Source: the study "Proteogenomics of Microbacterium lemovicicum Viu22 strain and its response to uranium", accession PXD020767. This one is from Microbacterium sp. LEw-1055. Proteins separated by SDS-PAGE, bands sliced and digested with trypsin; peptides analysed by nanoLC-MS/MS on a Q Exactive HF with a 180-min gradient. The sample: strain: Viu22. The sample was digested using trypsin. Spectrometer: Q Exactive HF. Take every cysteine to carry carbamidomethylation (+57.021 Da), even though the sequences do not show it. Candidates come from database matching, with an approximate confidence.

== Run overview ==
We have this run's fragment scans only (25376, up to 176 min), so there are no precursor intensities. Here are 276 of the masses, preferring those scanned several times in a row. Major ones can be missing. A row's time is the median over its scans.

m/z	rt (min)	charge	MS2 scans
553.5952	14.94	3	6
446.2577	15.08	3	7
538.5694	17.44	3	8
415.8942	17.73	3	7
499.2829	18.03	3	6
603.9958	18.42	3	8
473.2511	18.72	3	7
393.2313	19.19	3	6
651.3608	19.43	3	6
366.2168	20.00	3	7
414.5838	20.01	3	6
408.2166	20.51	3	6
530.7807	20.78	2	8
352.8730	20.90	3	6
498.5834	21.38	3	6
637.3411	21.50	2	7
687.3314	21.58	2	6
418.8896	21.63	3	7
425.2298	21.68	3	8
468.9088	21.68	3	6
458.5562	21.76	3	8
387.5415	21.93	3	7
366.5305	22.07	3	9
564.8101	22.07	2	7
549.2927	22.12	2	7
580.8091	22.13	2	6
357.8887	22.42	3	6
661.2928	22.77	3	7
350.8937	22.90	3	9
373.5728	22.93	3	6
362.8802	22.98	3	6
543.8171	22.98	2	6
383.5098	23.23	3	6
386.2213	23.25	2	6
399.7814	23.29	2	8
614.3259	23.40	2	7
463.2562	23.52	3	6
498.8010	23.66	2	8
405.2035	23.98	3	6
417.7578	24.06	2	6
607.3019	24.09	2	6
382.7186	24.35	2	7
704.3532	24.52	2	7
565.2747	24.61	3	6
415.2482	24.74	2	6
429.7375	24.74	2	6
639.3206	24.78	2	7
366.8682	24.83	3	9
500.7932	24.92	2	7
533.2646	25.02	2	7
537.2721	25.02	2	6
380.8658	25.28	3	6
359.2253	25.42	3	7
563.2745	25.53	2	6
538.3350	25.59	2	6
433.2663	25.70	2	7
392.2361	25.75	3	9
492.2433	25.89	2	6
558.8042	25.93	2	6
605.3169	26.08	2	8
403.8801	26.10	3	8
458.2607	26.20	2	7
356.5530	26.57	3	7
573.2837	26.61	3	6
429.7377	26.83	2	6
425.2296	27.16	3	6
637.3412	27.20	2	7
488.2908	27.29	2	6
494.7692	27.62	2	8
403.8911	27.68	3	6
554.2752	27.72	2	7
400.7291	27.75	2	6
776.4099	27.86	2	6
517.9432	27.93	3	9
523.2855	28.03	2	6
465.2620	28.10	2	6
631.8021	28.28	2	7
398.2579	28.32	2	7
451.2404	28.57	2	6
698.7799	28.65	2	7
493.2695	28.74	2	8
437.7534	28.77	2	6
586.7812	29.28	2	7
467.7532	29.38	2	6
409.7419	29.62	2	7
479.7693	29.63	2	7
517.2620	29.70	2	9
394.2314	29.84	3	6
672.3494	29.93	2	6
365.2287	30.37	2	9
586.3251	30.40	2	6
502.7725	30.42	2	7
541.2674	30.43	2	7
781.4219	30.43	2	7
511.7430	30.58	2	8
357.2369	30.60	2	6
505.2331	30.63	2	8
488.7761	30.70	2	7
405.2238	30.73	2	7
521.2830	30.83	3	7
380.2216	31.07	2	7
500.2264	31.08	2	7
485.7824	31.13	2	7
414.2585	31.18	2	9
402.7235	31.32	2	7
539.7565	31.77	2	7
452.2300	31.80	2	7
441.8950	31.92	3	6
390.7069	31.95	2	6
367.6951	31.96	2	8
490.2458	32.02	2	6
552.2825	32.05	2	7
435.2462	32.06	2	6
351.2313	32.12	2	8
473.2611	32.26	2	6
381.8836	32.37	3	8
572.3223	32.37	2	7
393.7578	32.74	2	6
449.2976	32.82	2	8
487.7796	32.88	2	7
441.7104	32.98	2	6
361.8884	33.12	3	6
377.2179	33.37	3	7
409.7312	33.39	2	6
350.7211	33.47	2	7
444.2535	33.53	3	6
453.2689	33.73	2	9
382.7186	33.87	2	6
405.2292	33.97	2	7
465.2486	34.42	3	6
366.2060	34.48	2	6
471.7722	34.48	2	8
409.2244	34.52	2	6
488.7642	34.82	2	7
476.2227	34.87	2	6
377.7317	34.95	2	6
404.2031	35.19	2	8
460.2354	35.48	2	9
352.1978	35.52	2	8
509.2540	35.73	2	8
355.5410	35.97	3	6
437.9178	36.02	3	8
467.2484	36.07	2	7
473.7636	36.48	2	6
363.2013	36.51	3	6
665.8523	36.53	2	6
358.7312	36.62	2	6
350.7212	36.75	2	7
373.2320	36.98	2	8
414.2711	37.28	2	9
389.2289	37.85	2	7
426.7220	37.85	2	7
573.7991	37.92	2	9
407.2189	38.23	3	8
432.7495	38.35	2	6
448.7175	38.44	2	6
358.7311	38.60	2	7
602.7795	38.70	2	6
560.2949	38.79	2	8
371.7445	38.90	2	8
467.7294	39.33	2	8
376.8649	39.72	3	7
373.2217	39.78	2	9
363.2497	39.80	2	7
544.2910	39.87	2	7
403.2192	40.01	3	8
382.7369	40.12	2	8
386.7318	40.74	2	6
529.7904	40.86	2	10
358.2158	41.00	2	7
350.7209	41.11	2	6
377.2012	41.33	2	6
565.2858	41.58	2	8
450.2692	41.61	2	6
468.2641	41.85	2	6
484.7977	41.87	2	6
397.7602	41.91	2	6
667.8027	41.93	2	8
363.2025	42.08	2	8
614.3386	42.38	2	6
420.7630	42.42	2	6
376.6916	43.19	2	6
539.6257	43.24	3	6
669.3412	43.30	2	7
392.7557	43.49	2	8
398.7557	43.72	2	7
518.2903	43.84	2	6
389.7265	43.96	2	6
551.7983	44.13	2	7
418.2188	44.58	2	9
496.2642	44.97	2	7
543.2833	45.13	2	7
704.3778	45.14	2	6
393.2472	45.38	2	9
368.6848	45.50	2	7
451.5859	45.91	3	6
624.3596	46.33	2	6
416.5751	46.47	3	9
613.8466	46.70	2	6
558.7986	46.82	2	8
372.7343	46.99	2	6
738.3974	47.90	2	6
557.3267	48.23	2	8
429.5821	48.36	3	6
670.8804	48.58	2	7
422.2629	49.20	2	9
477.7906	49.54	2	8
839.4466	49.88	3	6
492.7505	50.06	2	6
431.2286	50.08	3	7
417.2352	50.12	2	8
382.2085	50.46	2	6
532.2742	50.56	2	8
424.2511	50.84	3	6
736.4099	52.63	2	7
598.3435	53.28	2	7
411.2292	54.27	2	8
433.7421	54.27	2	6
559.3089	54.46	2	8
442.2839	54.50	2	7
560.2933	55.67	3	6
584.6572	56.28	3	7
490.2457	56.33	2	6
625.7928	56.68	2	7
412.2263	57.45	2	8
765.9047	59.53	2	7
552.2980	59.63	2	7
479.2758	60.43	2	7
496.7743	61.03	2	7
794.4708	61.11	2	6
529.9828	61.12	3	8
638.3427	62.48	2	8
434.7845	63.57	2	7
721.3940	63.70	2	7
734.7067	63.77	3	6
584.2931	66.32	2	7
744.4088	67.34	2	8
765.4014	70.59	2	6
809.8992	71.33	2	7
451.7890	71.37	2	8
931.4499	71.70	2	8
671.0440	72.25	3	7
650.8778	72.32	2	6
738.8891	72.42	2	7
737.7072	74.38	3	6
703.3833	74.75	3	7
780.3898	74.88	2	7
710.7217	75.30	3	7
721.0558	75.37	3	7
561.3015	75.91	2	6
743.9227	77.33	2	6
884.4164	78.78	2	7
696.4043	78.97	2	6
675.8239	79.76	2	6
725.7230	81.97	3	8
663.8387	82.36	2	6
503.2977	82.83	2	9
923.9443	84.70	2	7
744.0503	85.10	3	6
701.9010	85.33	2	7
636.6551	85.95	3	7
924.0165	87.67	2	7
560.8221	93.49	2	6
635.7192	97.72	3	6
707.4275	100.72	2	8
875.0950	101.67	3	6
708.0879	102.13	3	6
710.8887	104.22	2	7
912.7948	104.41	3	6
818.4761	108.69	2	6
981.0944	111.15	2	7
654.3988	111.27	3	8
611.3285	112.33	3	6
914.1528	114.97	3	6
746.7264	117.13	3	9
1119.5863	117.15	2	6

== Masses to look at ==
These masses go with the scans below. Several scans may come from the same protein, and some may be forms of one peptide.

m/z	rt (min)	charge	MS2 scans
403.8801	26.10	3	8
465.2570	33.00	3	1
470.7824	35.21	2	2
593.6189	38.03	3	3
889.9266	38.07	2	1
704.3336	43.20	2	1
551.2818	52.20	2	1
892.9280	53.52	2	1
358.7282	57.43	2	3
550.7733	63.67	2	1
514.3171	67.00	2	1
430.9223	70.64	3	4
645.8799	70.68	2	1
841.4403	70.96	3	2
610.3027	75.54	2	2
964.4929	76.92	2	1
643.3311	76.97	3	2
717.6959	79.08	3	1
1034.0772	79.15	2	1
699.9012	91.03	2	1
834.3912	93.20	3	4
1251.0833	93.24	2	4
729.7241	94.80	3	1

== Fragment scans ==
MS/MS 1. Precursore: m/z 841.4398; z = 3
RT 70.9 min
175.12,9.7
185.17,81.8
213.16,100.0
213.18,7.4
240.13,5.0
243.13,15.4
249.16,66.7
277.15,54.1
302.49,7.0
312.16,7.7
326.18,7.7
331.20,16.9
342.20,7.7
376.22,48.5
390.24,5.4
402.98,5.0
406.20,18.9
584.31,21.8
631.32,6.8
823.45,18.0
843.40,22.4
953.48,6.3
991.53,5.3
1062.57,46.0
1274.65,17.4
Suggested sequence: VIYLEPDVYRPDAPAPAAPGSPAR [probable, 90%]
What each peak is:
m/z 175.12: y(1)
m/z 185.17: a(2)
m/z 213.16: b(2)
m/z 240.13: internal-APA
m/z 243.13: internal-LE
m/z 249.16: internal-IY-CO
m/z 277.15: internal-IY
m/z 312.16: internal-PDV
m/z 326.18: y(3)-NH3
m/z 376.22: b(3)
m/z 390.24: internal-IYL
m/z 406.20: internal-YLE
m/z 584.31: y(6)
m/z 631.32: internal-PDVYR
m/z 823.45: y(9)
m/z 991.53: y(11)
m/z 1062.57: y(12)
m/z 1274.65: y(14)

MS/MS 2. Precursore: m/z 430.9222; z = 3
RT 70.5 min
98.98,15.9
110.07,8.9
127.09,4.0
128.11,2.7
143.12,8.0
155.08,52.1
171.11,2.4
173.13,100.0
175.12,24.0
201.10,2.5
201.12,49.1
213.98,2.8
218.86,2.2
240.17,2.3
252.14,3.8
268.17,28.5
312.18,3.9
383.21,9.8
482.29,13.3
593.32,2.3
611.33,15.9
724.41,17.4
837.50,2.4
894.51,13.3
Suggested sequence: SLVPGLLEVAHR [secure, 99%]
What each peak is:
m/z 110.07: immonium H
m/z 127.09: internal-PG-CO
m/z 143.12: internal-GL-CO
m/z 155.08: internal-PG
m/z 171.11: internal-GL
m/z 173.13: a(2)
m/z 175.12: y(1)
m/z 201.12: b(2)
m/z 268.17: internal-PGL
m/z 312.18: y(2)
m/z 383.21: y(3)
m/z 482.29: y(4)
m/z 593.32: y(5)-H2O
m/z 611.33: y(5)
m/z 724.41: y(6)
m/z 837.50: y(7)
m/z 894.51: y(8)

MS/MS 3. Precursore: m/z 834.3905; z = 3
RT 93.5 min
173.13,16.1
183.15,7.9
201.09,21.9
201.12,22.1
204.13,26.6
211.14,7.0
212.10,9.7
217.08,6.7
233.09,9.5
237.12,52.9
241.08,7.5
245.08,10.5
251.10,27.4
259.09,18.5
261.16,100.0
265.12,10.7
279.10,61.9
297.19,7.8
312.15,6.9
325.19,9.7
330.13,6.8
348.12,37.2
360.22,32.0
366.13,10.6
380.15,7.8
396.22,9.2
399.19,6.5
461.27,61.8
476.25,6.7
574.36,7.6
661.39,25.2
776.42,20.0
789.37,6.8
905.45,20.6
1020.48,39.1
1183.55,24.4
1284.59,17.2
Suggested sequence: YDSVGGPLAEEVTYDEDSITVGGK [secure, 99%]
What each peak is:
m/z 173.13: internal-VT-CO
m/z 183.15: internal-PL-CO
m/z 201.09: internal-AE
m/z 201.12: internal-VT
m/z 204.13: y(2)
m/z 211.14: internal-PL
m/z 212.10: internal-GGP
m/z 217.08: internal-DE-CO
m/z 237.12: internal-TY-CO
m/z 241.08: internal-EE-H2O
m/z 245.08: internal-DE
m/z 251.10: a(2)
m/z 259.09: internal-EE
m/z 261.16: y(3)
m/z 265.12: internal-TY
m/z 279.10: b(2)
m/z 325.19: internal-GGPL
m/z 330.13: internal-AEE
m/z 348.12: b(3)-H2O
m/z 360.22: y(4)
m/z 366.13: b(3)
m/z 380.15: internal-TYD
m/z 461.27: y(5)
m/z 574.36: y(6)
m/z 661.39: y(7)
m/z 776.42: y(8)
m/z 789.37: b(8)
m/z 905.45: y(9)
m/z 1020.48: y(10)
m/z 1183.55: y(11)
m/z 1284.59: y(12)

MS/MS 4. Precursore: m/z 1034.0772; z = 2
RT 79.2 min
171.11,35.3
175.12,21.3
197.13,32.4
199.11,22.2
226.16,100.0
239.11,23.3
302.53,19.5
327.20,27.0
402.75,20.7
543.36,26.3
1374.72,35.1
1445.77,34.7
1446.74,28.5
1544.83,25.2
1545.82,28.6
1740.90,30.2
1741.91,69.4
Suggested sequence: TPKPVVASGGISSLDDIAALR [probable, 90%]
Protein: a variant or close relative of 1-(5-phosphoribosyl)-5-[(5-phosphoribosylamino)methylideneamino] imidazole-4-carboxamide isomerase (hisA, A0A147F2I8, Microbacterium testaceum)
What each peak is:
m/z 171.11: a(2)
m/z 175.12: y(1)
m/z 199.11: b(2)
m/z 327.20: b(3)
m/z 543.36: y(5)
m/z 1374.72: y(14)
m/z 1445.77: y(15)
m/z 1544.83: y(16)
m/z 1545.82: y(16)+i

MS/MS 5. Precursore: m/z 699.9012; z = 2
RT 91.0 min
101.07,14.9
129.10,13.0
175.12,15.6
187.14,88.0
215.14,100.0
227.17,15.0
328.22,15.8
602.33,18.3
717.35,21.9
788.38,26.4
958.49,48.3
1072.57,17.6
Suggested sequence: TLLLGLADAVQER [secure, 99%]
What each peak is:
m/z 101.07: immonium Q
m/z 175.12: y(1)
m/z 187.14: a(2)
m/z 215.14: b(2)
m/z 227.17: internal-LL
m/z 328.22: b(3)
m/z 602.33: y(5)
m/z 717.35: y(6)
m/z 788.38: y(7)
m/z 958.49: y(9)

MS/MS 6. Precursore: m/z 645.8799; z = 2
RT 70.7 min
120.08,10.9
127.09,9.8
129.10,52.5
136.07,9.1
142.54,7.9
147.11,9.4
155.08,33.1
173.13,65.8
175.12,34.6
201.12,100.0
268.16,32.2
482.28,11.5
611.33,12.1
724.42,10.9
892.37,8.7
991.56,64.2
The same neutral mass as scan 2, at another charge and at about the same time. Shared peaks include that scan's b(2), y(1), y(4), y(5) and y(6).
Suggested sequence: SLVPGLLEVAHR [secure, 99%]
What each peak is:
m/z 127.09: internal-PG-CO
m/z 155.08: internal-PG
m/z 173.13: a(2)
m/z 175.12: y(1)
m/z 201.12: b(2)
m/z 268.16: internal-PGL
m/z 482.28: y(4)
m/z 611.33: y(5)
m/z 724.42: y(6)
m/z 991.56: y(9)

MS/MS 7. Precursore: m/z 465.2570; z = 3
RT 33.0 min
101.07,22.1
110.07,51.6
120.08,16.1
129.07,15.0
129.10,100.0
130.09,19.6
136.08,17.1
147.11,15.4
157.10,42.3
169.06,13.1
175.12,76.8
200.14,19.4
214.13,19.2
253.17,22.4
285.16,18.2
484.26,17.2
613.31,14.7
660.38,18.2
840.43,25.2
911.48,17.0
Suggested sequence: VGVQVAGAVETAHR [probable, 90%]
Protein: non-specific serine/threonine protein kinase (MLI01_16210, A0A4Y4B522, Microbacterium maritypicum)
What each peak is:
m/z 101.07: immonium Q
m/z 110.07: immonium H
m/z 129.07: internal-AG
m/z 129.10: a(2)
m/z 157.10: b(2)
m/z 175.12: y(1)
m/z 285.16: internal-GVQ
m/z 484.26: y(4)
m/z 613.31: y(5)
m/z 840.43: y(8)

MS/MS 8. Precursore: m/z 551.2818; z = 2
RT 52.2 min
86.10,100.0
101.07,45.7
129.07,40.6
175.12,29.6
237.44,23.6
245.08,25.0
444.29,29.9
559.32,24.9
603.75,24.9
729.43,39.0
Suggested sequence: GADEGLDLGVR [secure, 99%]
Protein: Glycosyl transferase (MTE01_03610, A0A4Y3QGK8, Microbacterium testaceum)
What each peak is:
m/z 86.10: immonium L/I
m/z 101.07: a(2)
m/z 129.07: b(2)
m/z 175.12: y(1)
m/z 245.08: internal-DE
m/z 444.29: y(4)
m/z 559.32: y(5)
m/z 729.43: y(7)

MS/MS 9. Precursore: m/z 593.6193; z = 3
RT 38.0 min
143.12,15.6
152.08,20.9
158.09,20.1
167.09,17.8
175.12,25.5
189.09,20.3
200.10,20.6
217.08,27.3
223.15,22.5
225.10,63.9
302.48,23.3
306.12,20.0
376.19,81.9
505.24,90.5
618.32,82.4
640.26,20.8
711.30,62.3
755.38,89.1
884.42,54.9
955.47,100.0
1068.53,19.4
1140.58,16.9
Suggested sequence: HSESAQAIAEHLEGSGR [secure, 99%]
What each peak is:
m/z 158.09: y(1)-NH3
m/z 175.12: y(1)
m/z 189.09: internal-SE-CO
m/z 200.10: internal-AQ
m/z 217.08: internal-SE
m/z 225.10: b(2)
m/z 376.19: y(4)
m/z 505.24: y(5)
m/z 618.32: y(6)
m/z 640.26: b(6)
m/z 711.30: b(7)
m/z 755.38: y(7)
m/z 884.42: y(8)
m/z 955.47: y(9)
m/z 1068.53: y(10)

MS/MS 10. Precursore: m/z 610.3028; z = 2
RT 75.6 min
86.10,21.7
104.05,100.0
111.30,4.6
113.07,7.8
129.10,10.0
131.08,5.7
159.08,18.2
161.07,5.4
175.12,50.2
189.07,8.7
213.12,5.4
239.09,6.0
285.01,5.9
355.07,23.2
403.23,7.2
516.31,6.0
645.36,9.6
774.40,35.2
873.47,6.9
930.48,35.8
Suggested sequence: TGMGVEELLDR [secure, 99%]
What each peak is:
m/z 86.10: immonium L/I
m/z 104.05: immonium M
m/z 131.08: a(2)
m/z 159.08: b(2)
m/z 161.07: internal-GM-CO
m/z 175.12: y(1)
m/z 189.07: internal-GM
m/z 403.23: y(3)
m/z 516.31: y(4)
m/z 645.36: y(5)
m/z 774.40: y(6)
m/z 873.47: y(7)
m/z 930.48: y(8)

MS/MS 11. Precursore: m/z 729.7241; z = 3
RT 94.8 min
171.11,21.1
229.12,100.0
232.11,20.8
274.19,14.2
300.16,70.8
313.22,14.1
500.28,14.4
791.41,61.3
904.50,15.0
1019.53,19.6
Suggested sequence: LDAVAVCVNLLDLPGHPEVR [probable, 90%]
What each peak is:
m/z 171.11: internal-AV
m/z 229.12: b(2)
m/z 274.19: y(2)
m/z 300.16: b(3)
m/z 500.28: y(4)
m/z 791.41: y(7)
m/z 904.50: y(8)
m/z 1019.53: y(9)

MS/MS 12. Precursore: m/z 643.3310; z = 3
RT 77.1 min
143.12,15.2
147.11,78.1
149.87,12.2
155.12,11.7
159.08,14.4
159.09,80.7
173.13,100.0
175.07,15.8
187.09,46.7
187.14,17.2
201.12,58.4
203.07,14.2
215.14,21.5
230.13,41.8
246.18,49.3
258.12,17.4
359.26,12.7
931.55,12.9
Suggested sequence: LSSDSAWEHDVQITLVK [probable, 90%]
What each peak is:
m/z 147.11: y(1)
m/z 159.08: internal-SA
m/z 159.09: immonium W
m/z 173.13: a(2)
m/z 175.07: internal-SS
m/z 187.14: internal-IT-CO
m/z 201.12: b(2)
m/z 203.07: internal-SD
m/z 215.14: internal-IT
m/z 230.13: internal-AW-CO
m/z 246.18: y(2)
m/z 258.12: internal-AW
m/z 359.26: y(3)

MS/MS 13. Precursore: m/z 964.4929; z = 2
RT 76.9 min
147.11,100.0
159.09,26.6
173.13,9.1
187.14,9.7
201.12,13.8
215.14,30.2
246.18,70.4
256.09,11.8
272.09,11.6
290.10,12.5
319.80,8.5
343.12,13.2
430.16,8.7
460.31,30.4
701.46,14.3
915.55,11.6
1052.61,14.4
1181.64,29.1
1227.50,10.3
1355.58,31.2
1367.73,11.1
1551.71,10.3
The same neutral mass as scan 12, at another charge and at about the same time. Recurring here: that scan's b(2), y(1) and y(2).
Suggested sequence: LSSDSAWEHDVQITLVK [secure, 99%]
What each peak is:
m/z 147.11: y(1)
m/z 159.09: immonium W
m/z 173.13: a(2)
m/z 187.14: internal-IT-CO
m/z 201.12: b(2)
m/z 215.14: internal-IT
m/z 246.18: y(2)
m/z 272.09: internal-SSD-H2O
m/z 290.10: internal-SSD
m/z 460.31: y(4)
m/z 701.46: y(6)
m/z 915.55: y(8)
m/z 1052.61: y(9)
m/z 1181.64: y(10)
m/z 1355.58: b(12)
m/z 1367.73: y(11)
m/z 1551.71: b(14)-H2O

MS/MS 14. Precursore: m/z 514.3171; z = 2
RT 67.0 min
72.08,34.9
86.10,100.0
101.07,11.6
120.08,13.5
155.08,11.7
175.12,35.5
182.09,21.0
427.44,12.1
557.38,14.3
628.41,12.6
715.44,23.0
Suggested sequence: QAISAVLGIR [probable, 90%]
What each peak is:
m/z 72.08: immonium V
m/z 86.10: immonium L/I
m/z 101.07: a(1)
m/z 175.12: y(1)
m/z 182.09: b(2)-H2O
m/z 557.38: y(5)
m/z 628.41: y(6)
m/z 715.44: y(7)

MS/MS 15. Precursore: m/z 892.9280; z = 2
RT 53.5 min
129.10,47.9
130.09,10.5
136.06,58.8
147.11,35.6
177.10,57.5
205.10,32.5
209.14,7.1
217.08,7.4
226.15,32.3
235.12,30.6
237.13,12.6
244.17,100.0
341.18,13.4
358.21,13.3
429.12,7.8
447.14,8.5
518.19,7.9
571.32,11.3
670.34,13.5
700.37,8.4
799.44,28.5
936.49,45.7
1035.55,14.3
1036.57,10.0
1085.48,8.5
Suggested sequence: GFTDDDVVHVEGGVNPK [secure, 99%]
What each peak is:
m/z 129.10: y(1)-H2O
m/z 130.09: y(1)-NH3
m/z 147.11: y(1)
m/z 177.10: a(2)
m/z 205.10: b(2)
m/z 209.14: internal-VH-CO
m/z 217.08: internal-TD
m/z 226.15: y(2)-H2O
m/z 237.13: internal-VH
m/z 244.17: y(2)
m/z 341.18: y(3)-NH3
m/z 358.21: y(3)
m/z 447.14: internal-TDDD
m/z 518.19: b(5)-H2O
m/z 571.32: y(6)
m/z 700.37: y(7)
m/z 799.44: y(8)
m/z 936.49: y(9)
m/z 1035.55: y(10)
m/z 1085.48: b(10)

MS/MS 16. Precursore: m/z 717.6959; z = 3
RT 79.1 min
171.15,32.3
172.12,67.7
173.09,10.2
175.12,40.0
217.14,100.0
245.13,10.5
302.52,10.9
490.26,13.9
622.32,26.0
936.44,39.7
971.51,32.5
Suggested sequence: MLTSDIALRVDPAYDEVSR [uncertain, 60%]
What each peak is:
m/z 175.12: y(1)
m/z 217.14: a(2)
m/z 245.13: b(2)
m/z 490.26: y(4)
m/z 936.44: y(8)

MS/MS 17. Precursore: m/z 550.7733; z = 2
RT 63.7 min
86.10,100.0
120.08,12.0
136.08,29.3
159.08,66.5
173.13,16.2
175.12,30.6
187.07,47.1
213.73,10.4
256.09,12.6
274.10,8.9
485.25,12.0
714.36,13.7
Suggested sequence: DASLTQFYR [secure, 99%]
What each peak is:
m/z 86.10: immonium L/I
m/z 120.08: immonium F
m/z 136.08: immonium Y
m/z 159.08: a(2)
m/z 175.12: y(1)
m/z 187.07: b(2)
m/z 256.09: b(3)-H2O
m/z 274.10: b(3)
m/z 485.25: y(3)
m/z 714.36: y(5)

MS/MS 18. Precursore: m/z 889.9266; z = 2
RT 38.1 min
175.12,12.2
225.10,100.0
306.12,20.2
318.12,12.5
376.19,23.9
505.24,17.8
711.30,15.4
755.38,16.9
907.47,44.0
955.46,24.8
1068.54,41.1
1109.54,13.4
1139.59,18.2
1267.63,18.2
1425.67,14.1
The same neutral mass as scan 9, at another charge and at about the same time. The peaks in common include scan 9's b(2), b(7), y(1), y(4), y(5), y(7), y(9) and y(10).
Suggested sequence: HSESAQAIAEHLEGSGR [secure, 99%]
What each peak is:
m/z 175.12: y(1)
m/z 225.10: b(2)
m/z 376.19: y(4)
m/z 505.24: y(5)
m/z 711.30: b(7)
m/z 755.38: y(7)
m/z 955.46: y(9)
m/z 1068.54: y(10)
m/z 1139.59: y(11)
m/z 1267.63: y(12)

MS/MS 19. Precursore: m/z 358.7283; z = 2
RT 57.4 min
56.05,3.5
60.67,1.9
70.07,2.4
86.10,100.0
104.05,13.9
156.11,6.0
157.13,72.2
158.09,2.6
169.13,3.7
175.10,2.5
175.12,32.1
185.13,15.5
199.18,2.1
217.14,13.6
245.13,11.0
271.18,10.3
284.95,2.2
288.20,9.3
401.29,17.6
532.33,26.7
Suggested sequence: unidentified

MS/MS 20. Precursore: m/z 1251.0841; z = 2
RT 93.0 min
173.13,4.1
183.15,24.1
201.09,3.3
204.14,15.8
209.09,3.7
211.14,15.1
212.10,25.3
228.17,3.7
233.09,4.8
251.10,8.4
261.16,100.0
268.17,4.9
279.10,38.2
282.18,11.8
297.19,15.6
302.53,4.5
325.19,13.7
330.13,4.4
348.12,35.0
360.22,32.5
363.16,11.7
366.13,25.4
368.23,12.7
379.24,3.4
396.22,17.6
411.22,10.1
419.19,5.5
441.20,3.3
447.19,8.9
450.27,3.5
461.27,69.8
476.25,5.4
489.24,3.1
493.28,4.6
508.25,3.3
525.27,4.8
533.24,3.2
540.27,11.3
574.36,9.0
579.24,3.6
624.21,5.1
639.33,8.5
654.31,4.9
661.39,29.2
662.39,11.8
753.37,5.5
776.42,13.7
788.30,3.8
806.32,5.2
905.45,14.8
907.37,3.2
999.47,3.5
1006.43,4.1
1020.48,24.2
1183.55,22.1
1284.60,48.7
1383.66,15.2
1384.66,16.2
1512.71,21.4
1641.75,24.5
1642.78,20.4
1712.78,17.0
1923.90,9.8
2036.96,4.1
Same neutral mass as scan 3, in a different charge state. The peaks in common include that scan's y(5), y(6), y(7), y(8), y(9), y(10), y(11) and y(12).
Suggested sequence: YDSVGGPLAEEVTYDEDSITVGGK [secure, 99%]
What each peak is:
m/z 183.15: internal-PL-CO
m/z 201.09: internal-AE
m/z 204.14: y(2)
m/z 211.14: internal-PL
m/z 212.10: internal-GGP
m/z 251.10: a(2)
m/z 261.16: y(3)
m/z 268.17: internal-GPL
m/z 279.10: b(2)
m/z 282.18: internal-PLA
m/z 325.19: internal-GGPL
m/z 330.13: internal-AEE
m/z 348.12: b(3)-H2O
m/z 360.22: y(4)
m/z 366.13: b(3)
m/z 411.22: internal-PLAE
m/z 447.19: b(4)-H2O
m/z 461.27: y(5)
m/z 540.27: internal-PLAEE
m/z 574.36: y(6)
m/z 579.24: b(6)
m/z 661.39: y(7)
m/z 776.42: y(8)
m/z 905.45: y(9)
m/z 1020.48: y(10)
m/z 1183.55: y(11)
m/z 1284.60: y(12)
m/z 1383.66: y(13)
m/z 1384.66: y(13)+i
m/z 1512.71: y(14)
m/z 1641.75: y(15)
m/z 1712.78: y(16)
m/z 2036.96: y(20)

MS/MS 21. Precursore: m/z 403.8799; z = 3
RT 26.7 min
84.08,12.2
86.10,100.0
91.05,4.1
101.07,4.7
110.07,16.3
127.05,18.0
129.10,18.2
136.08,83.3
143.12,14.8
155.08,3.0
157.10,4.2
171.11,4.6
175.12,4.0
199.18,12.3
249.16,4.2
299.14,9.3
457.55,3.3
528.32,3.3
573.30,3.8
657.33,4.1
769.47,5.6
Suggested sequence: LGAAAIDYYPR [uncertain, 60%]
What each peak is:
m/z 86.10: immonium L/I
m/z 136.08: immonium Y
m/z 143.12: a(2)
m/z 171.11: b(2)
m/z 175.12: y(1)

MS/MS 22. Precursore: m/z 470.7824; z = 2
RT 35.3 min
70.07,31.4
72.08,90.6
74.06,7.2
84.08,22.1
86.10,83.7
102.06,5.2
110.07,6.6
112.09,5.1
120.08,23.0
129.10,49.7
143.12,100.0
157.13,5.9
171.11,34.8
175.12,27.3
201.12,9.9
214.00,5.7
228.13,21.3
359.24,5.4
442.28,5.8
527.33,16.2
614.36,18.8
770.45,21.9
Suggested sequence: AVGVSPAAIR [secure, 99%]
What each peak is:
m/z 70.07: immonium P
m/z 72.08: immonium V
m/z 86.10: immonium L/I
m/z 112.09: immonium R-NH3
m/z 143.12: a(2)
m/z 171.11: b(2)
m/z 175.12: y(1)
m/z 228.13: b(3)
m/z 359.24: y(3)
m/z 527.33: y(5)
m/z 614.36: y(6)
m/z 770.45: y(8)

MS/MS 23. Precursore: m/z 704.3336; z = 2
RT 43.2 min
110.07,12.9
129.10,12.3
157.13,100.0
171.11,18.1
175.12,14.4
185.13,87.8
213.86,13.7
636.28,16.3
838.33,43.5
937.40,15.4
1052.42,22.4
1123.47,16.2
Suggested sequence: AIVADVSDAETCR picked at isotope +1 [secure, 99%]
What each peak is:
m/z 157.13: a(2)
m/z 171.11: internal-VA
m/z 175.12: y(1)
m/z 185.13: b(2)
m/z 636.28: y(5)
m/z 838.33: y(7)
m/z 937.40: y(8)
m/z 1052.42: y(9)
m/z 1123.47: y(10)

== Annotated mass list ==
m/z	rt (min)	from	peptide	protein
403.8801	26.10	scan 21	LGAAAIDYYPR (uncertain)	-
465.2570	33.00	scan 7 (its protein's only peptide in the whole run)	VGVQVAGAVETAHR	non-specific serine/threonine protein kinase (A0A4Y4B522) (rests on one peptide)
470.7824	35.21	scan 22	AVGVSPAAIR	-
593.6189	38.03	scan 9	HSESAQAIAEHLEGSGR	-
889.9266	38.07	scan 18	HSESAQAIAEHLEGSGR	-
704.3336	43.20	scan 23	AIVADVSDAETCR picked at isotope +1	-
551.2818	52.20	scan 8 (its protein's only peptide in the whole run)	GADEGLDLGVR	Glycosyl transferase (A0A4Y3QGK8) (rests on one peptide)
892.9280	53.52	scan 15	GFTDDDVVHVEGGVNPK	-
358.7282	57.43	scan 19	unlabelled	-
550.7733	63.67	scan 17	DASLTQFYR	-
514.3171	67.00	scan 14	QAISAVLGIR	-
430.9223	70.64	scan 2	SLVPGLLEVAHR	-
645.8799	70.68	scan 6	SLVPGLLEVAHR	-
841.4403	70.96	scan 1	VIYLEPDVYRPDAPAPAAPGSPAR	-
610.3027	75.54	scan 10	TGMGVEELLDR	-
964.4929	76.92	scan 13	LSSDSAWEHDVQITLVK	-
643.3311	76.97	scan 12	LSSDSAWEHDVQITLVK	-
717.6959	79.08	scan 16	MLTSDIALRVDPAYDEVSR (uncertain)	-
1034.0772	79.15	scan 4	TPKPVVASGGISSLDDIAALR	a variant or close relative of hisA
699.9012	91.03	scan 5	TLLLGLADAVQER	-
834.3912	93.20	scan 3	YDSVGGPLAEEVTYDEDSITVGGK	-
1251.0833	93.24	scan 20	YDSVGGPLAEEVTYDEDSITVGGK	-
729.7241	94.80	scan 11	LDAVAVCVNLLDLPGHPEVR	-